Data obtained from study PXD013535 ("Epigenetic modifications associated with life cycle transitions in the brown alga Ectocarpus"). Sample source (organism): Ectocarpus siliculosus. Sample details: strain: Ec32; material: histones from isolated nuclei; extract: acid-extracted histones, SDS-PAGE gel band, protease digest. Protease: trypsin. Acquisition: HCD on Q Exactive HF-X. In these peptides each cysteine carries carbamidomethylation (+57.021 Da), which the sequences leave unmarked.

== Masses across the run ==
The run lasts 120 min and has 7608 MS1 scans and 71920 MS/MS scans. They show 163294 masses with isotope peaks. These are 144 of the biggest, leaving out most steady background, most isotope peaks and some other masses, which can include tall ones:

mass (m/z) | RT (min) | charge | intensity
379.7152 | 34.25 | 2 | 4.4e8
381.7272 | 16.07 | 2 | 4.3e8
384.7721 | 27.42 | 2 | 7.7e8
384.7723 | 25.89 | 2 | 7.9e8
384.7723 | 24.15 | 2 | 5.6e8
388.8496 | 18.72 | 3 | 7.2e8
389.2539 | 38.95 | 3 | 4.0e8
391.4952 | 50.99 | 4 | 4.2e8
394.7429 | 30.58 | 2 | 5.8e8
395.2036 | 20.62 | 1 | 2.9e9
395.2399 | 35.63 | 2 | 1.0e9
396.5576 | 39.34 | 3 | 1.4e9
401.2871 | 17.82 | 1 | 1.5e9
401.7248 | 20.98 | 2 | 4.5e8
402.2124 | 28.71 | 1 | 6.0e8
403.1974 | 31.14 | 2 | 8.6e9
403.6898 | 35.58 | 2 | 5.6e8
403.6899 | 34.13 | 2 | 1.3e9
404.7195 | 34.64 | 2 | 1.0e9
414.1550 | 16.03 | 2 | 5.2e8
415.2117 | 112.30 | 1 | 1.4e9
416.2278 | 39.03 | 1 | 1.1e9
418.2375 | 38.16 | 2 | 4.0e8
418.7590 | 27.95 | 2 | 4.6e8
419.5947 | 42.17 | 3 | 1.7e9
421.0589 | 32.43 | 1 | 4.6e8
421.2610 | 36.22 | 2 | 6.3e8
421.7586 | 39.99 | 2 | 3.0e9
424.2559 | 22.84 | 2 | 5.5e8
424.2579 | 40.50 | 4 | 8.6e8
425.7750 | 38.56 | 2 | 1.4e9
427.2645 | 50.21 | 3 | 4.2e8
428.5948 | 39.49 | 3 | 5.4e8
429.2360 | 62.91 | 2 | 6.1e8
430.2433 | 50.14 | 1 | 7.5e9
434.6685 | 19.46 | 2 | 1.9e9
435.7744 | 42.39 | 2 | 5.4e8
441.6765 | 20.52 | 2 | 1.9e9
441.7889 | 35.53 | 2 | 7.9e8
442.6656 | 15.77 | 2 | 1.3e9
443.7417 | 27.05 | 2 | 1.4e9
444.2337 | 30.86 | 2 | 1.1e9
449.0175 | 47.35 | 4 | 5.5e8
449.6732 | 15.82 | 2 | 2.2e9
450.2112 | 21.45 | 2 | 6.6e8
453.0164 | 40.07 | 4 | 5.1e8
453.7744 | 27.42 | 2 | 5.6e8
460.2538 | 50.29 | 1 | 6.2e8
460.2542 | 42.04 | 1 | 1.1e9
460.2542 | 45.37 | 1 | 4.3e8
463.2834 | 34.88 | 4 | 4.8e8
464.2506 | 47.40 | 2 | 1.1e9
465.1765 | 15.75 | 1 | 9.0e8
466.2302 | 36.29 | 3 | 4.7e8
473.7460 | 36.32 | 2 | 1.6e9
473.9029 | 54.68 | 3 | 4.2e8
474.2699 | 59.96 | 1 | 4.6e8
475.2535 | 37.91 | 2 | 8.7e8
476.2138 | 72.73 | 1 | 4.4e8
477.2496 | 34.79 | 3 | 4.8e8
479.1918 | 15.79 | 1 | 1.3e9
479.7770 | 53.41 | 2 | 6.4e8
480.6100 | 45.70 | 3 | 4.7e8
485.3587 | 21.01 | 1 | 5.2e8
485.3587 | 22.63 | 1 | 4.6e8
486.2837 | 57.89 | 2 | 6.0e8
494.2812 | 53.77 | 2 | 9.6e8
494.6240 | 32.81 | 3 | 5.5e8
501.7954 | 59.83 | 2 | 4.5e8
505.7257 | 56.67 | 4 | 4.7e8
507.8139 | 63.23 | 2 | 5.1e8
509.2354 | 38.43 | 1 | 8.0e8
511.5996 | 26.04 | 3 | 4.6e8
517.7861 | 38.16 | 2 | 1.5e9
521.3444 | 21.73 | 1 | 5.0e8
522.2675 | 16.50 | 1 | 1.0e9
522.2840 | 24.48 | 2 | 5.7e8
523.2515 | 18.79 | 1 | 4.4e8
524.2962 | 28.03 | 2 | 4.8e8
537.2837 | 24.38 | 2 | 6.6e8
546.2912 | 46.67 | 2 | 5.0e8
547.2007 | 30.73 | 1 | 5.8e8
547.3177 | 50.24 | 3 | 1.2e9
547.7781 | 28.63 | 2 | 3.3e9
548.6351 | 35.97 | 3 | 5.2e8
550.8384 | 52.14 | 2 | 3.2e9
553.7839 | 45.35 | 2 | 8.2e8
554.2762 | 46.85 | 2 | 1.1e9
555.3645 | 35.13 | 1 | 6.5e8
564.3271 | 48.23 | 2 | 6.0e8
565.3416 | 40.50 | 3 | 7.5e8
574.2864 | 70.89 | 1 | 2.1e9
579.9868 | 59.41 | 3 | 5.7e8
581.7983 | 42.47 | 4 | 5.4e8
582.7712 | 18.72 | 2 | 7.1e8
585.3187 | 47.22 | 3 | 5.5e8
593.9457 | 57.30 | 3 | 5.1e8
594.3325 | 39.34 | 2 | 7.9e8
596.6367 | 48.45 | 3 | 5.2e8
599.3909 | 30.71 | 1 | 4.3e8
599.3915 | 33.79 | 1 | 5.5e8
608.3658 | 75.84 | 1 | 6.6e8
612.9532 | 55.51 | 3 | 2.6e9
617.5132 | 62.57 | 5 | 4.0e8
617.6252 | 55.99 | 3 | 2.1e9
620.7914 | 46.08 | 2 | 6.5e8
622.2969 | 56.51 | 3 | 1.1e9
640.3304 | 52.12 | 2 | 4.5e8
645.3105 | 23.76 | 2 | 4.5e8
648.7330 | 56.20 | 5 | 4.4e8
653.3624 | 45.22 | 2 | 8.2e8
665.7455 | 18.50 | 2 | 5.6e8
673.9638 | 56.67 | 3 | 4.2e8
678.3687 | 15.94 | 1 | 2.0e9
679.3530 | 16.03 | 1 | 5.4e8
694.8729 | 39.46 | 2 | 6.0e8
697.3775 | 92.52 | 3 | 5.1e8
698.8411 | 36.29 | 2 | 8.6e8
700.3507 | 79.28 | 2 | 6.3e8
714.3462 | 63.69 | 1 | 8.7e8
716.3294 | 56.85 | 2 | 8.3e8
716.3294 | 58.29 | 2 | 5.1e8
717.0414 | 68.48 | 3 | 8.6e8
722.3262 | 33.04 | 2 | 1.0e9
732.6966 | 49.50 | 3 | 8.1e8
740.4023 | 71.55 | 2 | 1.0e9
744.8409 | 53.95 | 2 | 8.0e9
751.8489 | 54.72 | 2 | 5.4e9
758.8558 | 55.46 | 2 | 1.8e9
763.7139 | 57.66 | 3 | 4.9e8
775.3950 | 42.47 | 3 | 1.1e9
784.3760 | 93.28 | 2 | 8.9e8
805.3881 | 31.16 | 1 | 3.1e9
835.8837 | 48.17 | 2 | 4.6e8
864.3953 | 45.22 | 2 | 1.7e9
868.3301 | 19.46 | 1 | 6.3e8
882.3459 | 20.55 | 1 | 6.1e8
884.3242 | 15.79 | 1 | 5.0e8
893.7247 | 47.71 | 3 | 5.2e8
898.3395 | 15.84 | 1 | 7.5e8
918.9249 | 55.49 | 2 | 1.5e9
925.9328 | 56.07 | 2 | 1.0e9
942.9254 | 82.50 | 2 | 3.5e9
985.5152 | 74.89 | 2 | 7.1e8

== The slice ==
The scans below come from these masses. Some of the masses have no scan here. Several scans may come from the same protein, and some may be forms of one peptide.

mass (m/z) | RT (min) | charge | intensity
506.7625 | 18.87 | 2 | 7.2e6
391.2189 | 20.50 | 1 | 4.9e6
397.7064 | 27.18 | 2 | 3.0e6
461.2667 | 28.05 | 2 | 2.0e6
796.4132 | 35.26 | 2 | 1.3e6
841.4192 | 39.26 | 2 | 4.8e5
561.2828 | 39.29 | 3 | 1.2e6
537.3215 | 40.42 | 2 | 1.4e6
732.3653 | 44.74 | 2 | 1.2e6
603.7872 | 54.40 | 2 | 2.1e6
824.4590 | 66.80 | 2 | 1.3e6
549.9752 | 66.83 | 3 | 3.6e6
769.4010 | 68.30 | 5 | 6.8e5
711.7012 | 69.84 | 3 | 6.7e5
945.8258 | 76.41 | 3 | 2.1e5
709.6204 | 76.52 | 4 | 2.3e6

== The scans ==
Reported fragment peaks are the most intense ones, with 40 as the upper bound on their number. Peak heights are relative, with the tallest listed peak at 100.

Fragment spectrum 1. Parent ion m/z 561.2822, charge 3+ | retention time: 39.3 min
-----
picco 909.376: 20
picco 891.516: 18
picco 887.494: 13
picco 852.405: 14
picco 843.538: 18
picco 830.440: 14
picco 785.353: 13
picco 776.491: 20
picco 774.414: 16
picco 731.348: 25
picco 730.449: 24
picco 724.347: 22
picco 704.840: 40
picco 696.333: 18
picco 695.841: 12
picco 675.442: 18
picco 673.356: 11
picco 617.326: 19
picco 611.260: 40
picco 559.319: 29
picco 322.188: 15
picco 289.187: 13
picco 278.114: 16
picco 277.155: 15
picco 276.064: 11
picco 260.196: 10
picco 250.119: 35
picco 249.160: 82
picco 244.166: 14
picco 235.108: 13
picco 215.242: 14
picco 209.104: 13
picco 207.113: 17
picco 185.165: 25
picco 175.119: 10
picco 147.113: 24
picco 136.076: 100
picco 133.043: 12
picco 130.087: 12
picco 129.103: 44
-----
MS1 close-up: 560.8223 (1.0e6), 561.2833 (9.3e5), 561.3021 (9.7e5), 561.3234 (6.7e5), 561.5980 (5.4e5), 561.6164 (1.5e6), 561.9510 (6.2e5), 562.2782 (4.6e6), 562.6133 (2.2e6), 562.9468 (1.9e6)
Best hit: AHICEIQVNGGDVAAK (0.99)
Source protein: Ribosomal protein L3 (Esi_0110_0046, D7FHR5)
Explained peaks:
y1 +K	147.11
y3 +AA	289.19
y7	617.33
y9 +VN	830.44
b2 +AH	209.10
b3 +I	322.19
b5 +CE	611.26
b6 +I	724.35
b7 +Q	852.41
y1-H2O	129.10
y1-NH3	130.09
C(cam) immonium	133.04

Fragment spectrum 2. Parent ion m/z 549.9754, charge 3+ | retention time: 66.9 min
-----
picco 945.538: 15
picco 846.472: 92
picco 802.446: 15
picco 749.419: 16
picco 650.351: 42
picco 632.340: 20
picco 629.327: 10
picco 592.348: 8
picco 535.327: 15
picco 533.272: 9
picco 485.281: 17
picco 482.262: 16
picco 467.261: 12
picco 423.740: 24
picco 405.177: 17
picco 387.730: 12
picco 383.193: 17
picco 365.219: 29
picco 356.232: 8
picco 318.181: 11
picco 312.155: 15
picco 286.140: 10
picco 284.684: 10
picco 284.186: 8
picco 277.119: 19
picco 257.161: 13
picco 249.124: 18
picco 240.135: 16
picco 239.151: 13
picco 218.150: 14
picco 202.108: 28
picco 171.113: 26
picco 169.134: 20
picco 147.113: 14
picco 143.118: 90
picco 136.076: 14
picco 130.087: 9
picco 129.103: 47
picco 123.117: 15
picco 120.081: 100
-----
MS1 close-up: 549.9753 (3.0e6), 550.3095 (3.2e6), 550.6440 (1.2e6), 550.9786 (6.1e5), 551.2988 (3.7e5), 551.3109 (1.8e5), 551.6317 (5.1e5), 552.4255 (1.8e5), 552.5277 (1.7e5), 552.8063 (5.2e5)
Best hit: GLFEQKVPVDAVFAK (0.99)
Source protein: Ribosomal protein L3 (Esi_0110_0046, D7FHR5)
Explained peaks:
y1 +K	147.11
y2 +A	218.15
y3 +F	365.22
y5 +AV	535.33
y6 +D	650.35
y7 +V	749.42
y8 +P	846.47
y8²⁺	423.74
y9 +V	945.54
b2 +GL	171.11
b3 +F	318.18
b7	802.45
y1-H2O	129.10
y1-NH3	130.09
y6-H2O	632.34
y11-H2O²⁺	592.35
a2	143.12
int. FE-CO	249.12
int. QK	257.16
int. FE	277.12
int. VDA	286.14
int. PVD	312.16
int. QKV	356.23
int. PVDA	383.19
int. FEQ	405.18
int. PVDAV	482.26
int. FEQK	533.27
int. PVDAVF	629.33
F immonium	120.08

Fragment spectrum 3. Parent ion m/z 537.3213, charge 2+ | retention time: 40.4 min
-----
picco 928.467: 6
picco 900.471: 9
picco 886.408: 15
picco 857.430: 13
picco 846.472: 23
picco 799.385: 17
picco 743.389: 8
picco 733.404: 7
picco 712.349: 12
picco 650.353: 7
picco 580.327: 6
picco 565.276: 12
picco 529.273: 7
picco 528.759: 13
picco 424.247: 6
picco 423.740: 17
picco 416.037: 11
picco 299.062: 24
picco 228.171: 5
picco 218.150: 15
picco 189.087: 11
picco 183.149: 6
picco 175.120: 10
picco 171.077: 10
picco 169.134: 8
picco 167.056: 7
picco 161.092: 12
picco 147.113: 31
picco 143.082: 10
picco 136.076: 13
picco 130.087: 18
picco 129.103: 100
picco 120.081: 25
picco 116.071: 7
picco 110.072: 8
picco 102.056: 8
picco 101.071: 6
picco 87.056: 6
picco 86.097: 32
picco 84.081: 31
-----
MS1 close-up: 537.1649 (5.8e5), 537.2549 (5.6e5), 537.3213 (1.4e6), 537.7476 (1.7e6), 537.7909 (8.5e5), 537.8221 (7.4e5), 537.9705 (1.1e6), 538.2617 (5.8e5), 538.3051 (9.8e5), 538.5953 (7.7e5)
Compared with scan 2, this peptide measures about 574.28 Da lighter. Recurring here: scan 2's y1, y2, y6, y8 and y8²⁺. Shifted by that mass: that scan's b7 to 228.17 (b2 here).
Best hit: KVPVDAVFAK (0.80); alternatively none of these (0.20)
Source protein: Ribosomal protein L3 (Esi_0110_0046, D7FHR5), if the peptide is right
Explained peaks:
y1 +K	147.11
y2 +A	218.15
y6	650.35
y8 +PV	846.47
y8²⁺	423.74
b2 +KV	228.17
y1-H2O	129.10
y1-NH3	130.09
K-NH3 immonium	84.08
F immonium	120.08

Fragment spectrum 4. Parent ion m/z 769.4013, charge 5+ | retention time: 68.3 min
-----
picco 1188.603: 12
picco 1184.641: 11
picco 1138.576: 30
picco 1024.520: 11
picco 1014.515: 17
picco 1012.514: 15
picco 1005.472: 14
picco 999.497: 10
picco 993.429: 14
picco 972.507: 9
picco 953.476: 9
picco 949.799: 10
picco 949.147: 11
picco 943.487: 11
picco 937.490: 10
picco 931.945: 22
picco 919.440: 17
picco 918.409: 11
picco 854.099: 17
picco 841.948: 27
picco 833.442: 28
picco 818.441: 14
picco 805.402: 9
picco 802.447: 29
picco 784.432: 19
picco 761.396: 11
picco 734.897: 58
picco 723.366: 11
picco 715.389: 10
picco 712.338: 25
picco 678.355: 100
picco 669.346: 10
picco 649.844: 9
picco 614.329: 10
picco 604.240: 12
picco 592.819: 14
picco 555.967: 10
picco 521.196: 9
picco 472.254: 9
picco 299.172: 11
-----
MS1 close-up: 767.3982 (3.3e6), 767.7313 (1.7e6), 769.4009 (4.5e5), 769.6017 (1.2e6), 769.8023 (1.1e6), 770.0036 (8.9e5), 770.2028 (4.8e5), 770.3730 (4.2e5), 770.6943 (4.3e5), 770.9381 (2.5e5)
Best hit: GLFEQKVPVDAVFAK[Methyl]DECIDVLGASKGHGTEGVVTR (0.90)
Source protein: Ribosomal protein L3 (Esi_0110_0046, D7FHR5)
Explained peaks:
y8	818.44
y10 +GH	1012.51
y12²⁺ +SK	614.33
y13²⁺ +A	649.84
y14²⁺ +G	678.36
y15²⁺ +L	734.90
y16²⁺ +V	784.43
y17²⁺ +D	841.95
y24³⁺	854.10
y27³⁺ +DAV	949.15
y29³⁺ +PV	1014.52
b7	802.45
b11	1184.64
b11²⁺	592.82
b18²⁺	1024.52
b20²⁺ +ID	1138.58
y9-H2O	937.49
y14-H2O²⁺	669.35
y17-NH3²⁺	833.44

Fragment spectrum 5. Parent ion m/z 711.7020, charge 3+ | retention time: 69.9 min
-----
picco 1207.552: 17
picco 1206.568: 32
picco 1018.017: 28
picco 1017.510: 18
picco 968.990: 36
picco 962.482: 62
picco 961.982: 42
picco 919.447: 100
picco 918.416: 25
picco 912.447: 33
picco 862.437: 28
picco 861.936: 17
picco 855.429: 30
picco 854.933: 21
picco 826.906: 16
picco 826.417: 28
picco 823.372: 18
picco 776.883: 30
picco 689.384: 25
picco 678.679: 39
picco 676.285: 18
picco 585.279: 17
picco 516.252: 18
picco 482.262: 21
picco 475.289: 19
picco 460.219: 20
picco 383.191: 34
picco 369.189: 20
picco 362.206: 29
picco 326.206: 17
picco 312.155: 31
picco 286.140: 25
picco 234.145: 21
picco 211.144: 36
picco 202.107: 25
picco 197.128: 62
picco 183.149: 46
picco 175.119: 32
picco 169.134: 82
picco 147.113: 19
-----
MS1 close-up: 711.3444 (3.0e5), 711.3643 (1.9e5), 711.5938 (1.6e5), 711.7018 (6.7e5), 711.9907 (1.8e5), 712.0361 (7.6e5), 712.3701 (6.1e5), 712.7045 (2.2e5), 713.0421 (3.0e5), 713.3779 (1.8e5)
Best hit: VPVDAVFAKDECIDVLGASK (0.99)
Source protein: Ribosomal protein L3 (Esi_0110_0046, D7FHR5)
Explained peaks:
y1 +K	147.11
y2 +S	234.15
y4 +GA	362.21
y5 +L	475.29
y7 +DV	689.38
y9 +CI	962.48
y11 +DE	1206.57
y14²⁺ +FAK	776.88
y15²⁺ +V	826.42
y16²⁺ +A	861.94
y17²⁺ +D	919.45
y18²⁺ +V	968.99
y19²⁺ +P	1017.51
y19³⁺	678.68
b2 +VP	197.13
b5 +VDA	482.26
a2	169.13
int. VDA	286.14
int. PVD	312.16
int. PVDA	383.19
y16²⁺ 13C	862.44
y19²⁺ 13C	1018.02

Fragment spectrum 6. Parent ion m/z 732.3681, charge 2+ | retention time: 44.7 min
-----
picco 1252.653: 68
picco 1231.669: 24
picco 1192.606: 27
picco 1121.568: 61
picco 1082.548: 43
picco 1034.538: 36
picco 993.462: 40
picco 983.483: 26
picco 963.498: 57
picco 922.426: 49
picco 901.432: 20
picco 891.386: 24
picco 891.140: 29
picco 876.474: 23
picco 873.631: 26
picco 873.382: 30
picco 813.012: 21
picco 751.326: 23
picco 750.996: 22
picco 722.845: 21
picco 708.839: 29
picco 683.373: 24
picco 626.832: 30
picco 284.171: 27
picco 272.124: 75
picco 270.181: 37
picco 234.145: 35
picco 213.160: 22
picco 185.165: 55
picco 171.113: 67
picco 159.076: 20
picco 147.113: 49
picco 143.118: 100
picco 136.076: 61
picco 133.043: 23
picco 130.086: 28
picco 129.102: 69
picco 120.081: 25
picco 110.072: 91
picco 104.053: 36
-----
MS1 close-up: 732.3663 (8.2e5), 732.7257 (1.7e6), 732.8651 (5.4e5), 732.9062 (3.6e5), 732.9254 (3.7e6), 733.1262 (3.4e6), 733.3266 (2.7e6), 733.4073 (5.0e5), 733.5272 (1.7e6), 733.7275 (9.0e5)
Best hit: GDVASASTEADLTVK (0.90)
Source protein: Ribosomal protein L3 (Esi_0110_0046, D7FHR5)
Explained peaks:
y1 +K	147.11
y8	876.47
y9 +S	963.50
y10 +A	1034.54
y11 +S	1121.57
y12 +A	1192.61
b3 +GDV	272.12
y1-H2O	129.10
y1-NH3	130.09
Apparently also in the isolation window: VIGIVSERDYVSK, 2+, precursor 732.91. Ions: b2 213.16, y2 234.15, b3 270.18, y8 983.48, y9 1082.55, b11 1231.67, y11 1252.65

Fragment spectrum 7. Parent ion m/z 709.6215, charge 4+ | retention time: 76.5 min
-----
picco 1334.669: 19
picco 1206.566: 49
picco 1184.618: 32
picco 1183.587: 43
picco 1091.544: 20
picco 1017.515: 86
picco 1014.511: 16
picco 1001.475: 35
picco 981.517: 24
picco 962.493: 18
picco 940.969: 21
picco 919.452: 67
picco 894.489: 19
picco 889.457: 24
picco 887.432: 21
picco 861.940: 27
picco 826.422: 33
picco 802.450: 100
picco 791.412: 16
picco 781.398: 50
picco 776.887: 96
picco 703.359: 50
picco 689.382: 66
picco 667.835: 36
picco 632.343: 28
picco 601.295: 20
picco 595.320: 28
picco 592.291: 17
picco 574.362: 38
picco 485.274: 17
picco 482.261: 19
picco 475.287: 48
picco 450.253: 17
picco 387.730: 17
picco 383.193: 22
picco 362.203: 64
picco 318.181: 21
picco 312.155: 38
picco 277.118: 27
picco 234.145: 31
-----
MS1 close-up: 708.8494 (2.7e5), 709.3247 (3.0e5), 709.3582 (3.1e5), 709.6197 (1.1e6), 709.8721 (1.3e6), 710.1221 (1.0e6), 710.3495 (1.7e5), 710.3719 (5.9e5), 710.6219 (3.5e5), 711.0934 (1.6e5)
Relative to scan 5, this peptide measures about 702.37 Da heavier. Recurring here: that scan's y5, y7, y9, y11, y14²⁺, y15²⁺, y16²⁺ and y17²⁺.
Best hit: GLFEQKVPVDAVFAKDECIDVLGASK (0.99)
Source protein: Ribosomal protein L3 (Esi_0110_0046, D7FHR5)
Explained peaks:
y2 +SK	234.15
y4 +GA	362.20
y5 +L	475.29
y6 +V	574.36
y7 +D	689.38
y9 +CI	962.49
y10 +E	1091.54
y11 +D	1206.57
y12 +K	1334.67
y12²⁺	667.84
y13²⁺ +A	703.36
y14²⁺ +F	776.89
y15²⁺ +V	826.42
y16²⁺ +A	861.94
y17²⁺ +D	919.45
b3 +GLF	318.18
b7	802.45
b8²⁺ +P	450.25
b18²⁺	1017.52
int. FE	277.12
int. PVD	312.16
int. PVDA	383.19
int. PVDAV	482.26
int. EQKV	485.27

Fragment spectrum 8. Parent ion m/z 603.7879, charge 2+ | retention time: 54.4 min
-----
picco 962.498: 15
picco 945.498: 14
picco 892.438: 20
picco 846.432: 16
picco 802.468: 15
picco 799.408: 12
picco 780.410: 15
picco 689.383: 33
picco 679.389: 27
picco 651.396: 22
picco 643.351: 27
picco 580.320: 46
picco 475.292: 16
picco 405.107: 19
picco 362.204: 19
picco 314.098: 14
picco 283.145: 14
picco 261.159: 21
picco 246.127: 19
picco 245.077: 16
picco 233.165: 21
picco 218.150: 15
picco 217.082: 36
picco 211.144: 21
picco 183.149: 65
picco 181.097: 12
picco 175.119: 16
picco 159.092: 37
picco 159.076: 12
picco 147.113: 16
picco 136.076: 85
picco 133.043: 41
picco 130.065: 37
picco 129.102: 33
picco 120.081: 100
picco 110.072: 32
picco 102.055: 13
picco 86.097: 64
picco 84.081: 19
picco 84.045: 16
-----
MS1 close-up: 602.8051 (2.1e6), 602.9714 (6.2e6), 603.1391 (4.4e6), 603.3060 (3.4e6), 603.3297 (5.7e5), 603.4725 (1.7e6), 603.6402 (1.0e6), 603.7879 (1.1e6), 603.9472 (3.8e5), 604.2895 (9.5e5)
Against scan 5, this peptide measures about 926.52 Da lighter. The peaks in common include that scan's y1, y4, y5, y7 and y9.
Best hit: DECIDVLGASK (0.99)
Source protein: Ribosomal protein L3 (Esi_0110_0046, D7FHR5)
Explained peaks:
y1 +K	147.11
y4 +GAS	362.20
y5 +L	475.29
y7 +DV	689.38
y8 +I	802.47
y9 +C	962.50
b2 +DE	245.08
b3 +C	405.11
y1-H2O	129.10
a2	217.08
E-H2O immonium	84.05
K-NH3 immonium	84.08
L/I immonium	86.10
E immonium	102.06
C(cam) immonium	133.04

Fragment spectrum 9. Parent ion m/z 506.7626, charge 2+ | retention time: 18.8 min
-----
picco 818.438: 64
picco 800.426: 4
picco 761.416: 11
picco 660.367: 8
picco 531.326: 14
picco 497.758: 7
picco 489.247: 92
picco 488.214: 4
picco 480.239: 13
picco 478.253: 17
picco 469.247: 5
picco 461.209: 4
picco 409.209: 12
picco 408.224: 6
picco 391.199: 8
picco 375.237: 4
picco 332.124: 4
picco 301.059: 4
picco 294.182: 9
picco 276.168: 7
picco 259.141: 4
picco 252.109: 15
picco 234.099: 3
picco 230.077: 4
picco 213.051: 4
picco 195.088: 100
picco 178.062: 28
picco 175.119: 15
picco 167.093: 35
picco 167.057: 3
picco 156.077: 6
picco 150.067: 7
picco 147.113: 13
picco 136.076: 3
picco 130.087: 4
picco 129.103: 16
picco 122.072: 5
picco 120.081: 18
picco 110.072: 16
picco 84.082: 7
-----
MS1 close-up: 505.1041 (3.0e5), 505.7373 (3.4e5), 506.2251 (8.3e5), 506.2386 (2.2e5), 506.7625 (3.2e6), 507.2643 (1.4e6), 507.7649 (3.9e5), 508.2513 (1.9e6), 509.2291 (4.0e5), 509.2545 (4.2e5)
Best hit: GHGTEGVVTR (0.99)
Source protein: Ribosomal protein L3 (Esi_0110_0046, D7FHR5)
Explained peaks:
y1 +R	175.12
y2 +T	276.17
y3 +V	375.24
y5 +GV	531.33
y6 +E	660.37
y7 +T	761.42
y8 +G	818.44
y9²⁺ +H	478.25
b2 +GH	195.09
b3 +G	252.11
y2-NH3	259.14
y8-H2O	800.43
y9-H2O²⁺	469.25
b3-H2O	234.10
a2	167.09
parent-H2O²⁺	497.76
H immonium	110.07

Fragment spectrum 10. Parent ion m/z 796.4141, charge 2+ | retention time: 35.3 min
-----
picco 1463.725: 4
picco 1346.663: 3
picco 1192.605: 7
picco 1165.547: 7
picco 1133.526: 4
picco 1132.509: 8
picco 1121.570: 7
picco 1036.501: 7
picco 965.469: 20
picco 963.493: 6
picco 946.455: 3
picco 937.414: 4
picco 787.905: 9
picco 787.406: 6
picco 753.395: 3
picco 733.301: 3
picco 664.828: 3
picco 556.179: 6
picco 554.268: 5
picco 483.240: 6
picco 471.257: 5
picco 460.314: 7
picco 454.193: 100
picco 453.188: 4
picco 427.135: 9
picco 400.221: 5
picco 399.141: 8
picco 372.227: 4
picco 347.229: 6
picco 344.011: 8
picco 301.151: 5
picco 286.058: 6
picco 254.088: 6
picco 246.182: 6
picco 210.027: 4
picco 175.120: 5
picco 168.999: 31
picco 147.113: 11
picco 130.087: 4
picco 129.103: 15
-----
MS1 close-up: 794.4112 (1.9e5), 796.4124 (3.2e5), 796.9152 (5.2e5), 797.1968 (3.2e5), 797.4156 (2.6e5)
Relative to scan 6, this peptide measures about 128.09 Da heavier. The peaks in common include scan 6's y1, y9, y11 and y12. Shifted by that mass: scan 6's b3 to 400.22 (b4 here).
Best hit: KGDVASASTEADLTVK (0.99)
Source protein: Ribosomal protein L3 (Esi_0110_0046, D7FHR5)
Explained peaks:
y1 +K	147.11
y2 +V	246.18
y3 +T	347.23
y4 +L	460.31
y9	963.49
y11 +SA	1121.57
y12 +A	1192.61
y15 +GDV	1463.73
b3 +KGD	301.15
b4 +V	400.22
b5 +A	471.26
b10	946.46
b12 +AD	1132.51
y1-H2O	129.10
y1-NH3	130.09
b14-H2O²⁺	664.83
a4	372.23
parent-H2O²⁺	787.41
parent-NH3²⁺	787.91

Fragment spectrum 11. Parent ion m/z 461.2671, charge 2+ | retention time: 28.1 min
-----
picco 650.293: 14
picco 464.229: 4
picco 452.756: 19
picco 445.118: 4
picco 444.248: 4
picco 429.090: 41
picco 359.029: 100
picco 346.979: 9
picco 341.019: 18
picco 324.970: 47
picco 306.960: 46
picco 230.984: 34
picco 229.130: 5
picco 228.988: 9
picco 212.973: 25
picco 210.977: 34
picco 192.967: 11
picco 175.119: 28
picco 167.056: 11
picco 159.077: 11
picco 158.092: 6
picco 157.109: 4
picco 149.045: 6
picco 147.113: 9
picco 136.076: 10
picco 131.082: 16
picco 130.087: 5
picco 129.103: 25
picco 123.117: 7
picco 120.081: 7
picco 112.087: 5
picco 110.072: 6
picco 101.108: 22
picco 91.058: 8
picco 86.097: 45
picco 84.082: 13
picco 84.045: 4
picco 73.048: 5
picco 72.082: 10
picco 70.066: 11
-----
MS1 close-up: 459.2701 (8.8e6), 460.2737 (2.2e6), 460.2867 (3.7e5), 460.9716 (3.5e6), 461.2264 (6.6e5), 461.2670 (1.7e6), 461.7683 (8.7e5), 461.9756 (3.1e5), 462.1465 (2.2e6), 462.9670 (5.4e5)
Best hit: RVSFSVAR (0.50); alternatively none of these (0.50)
Source protein: Ribosomal protein L3 (Esi_0110_0046, D7FHR5), if the peptide is right
Explained peaks:
y1 +R	175.12
y1-H2O	157.11
y1-NH3	158.09
y2-NH3	229.13
parent-NH3²⁺	452.76
V immonium	72.08
R-NH3 immonium	112.09
F immonium	120.08

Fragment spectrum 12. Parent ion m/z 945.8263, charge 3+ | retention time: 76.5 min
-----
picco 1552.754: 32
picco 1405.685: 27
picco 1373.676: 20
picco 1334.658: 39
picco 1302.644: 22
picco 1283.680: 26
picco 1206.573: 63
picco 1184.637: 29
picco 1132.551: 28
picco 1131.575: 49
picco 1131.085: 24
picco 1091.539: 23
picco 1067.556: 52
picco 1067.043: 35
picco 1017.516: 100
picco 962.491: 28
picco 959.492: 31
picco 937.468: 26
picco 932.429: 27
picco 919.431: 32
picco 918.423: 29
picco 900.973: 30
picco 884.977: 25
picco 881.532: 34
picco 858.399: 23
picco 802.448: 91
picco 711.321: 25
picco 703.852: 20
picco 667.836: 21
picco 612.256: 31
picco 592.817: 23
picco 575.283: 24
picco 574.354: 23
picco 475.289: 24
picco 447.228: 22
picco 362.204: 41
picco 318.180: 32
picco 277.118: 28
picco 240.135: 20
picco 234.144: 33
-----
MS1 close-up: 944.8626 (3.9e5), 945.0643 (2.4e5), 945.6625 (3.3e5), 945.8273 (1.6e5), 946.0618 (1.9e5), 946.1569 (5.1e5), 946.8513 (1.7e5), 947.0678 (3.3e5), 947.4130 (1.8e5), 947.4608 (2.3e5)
Same neutral mass as scan 7, in a different charge state and at about the same time. Recurring here: scan 7's y4, y5, y6, y9, y10, y11, y12 and y12²⁺.
Best hit: GLFEQKVPVDAVFAKDECIDVLGASK (0.99)
Source protein: Ribosomal protein L3 (Esi_0110_0046, D7FHR5)
Explained peaks:
y2 +SK	234.14
y4 +GA	362.20
y5 +L	475.29
y6 +V	574.35
y9 +CID	962.49
y10 +E	1091.54
y11 +D	1206.57
y12 +K	1334.66
y12²⁺	667.84
y13 +A	1405.69
y14 +F	1552.75
y20²⁺	1067.04
y21²⁺ +K	1131.09
b3 +GLF	318.18
b4 +E	447.23
b5 +Q	575.28
b7 +KV	802.45
b11	1184.64
b11²⁺	592.82
b12 +V	1283.68
b18²⁺	1017.52
b20²⁺ +ID	1131.58
int. FE	277.12

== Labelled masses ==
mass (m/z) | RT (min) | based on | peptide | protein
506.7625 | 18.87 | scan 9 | GHGTEGVVTR | Ribosomal protein L3 (D7FHR5)
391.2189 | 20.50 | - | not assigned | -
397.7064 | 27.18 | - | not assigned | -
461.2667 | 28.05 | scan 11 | RVSFSVAR (only a guess) | Ribosomal protein L3 (D7FHR5), if the peptide is right
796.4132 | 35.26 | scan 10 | KGDVASASTEADLTVK | Ribosomal protein L3 (D7FHR5)
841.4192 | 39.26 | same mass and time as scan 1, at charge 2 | AHICEIQVNGGDVAAK | Ribosomal protein L3 (D7FHR5)
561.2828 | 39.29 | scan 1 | AHICEIQVNGGDVAAK | Ribosomal protein L3 (D7FHR5)
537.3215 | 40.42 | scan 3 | KVPVDAVFAK (uncertain) | Ribosomal protein L3 (D7FHR5), if the peptide is right
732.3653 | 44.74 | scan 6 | GDVASASTEADLTVK | Ribosomal protein L3 (D7FHR5)
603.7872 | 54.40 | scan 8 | DECIDVLGASK | Ribosomal protein L3 (D7FHR5)
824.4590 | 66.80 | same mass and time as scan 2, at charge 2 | GLFEQKVPVDAVFAK | Ribosomal protein L3 (D7FHR5)
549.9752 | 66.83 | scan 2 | GLFEQKVPVDAVFAK | Ribosomal protein L3 (D7FHR5)
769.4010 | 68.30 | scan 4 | GLFEQKVPVDAVFAK[Methyl]DECIDVLGASKGHGTEGVVTR | Ribosomal protein L3 (D7FHR5)
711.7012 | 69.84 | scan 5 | VPVDAVFAKDECIDVLGASK | Ribosomal protein L3 (D7FHR5)
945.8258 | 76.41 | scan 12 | GLFEQKVPVDAVFAKDECIDVLGASK | Ribosomal protein L3 (D7FHR5)
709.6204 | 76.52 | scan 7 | GLFEQKVPVDAVFAKDECIDVLGASK | Ribosomal protein L3 (D7FHR5)

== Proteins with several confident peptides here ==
- Scans 1, 2, 4, 5, 6, 7, 8, 9, 10 and 12: 9 peptides of Ribosomal protein L3 (Esi_0110_0046, D7FHR5). These scans cover residues 209-224, 230-265 and 321-336 of its 423 residues. Scans 3 and 11 may belong here too.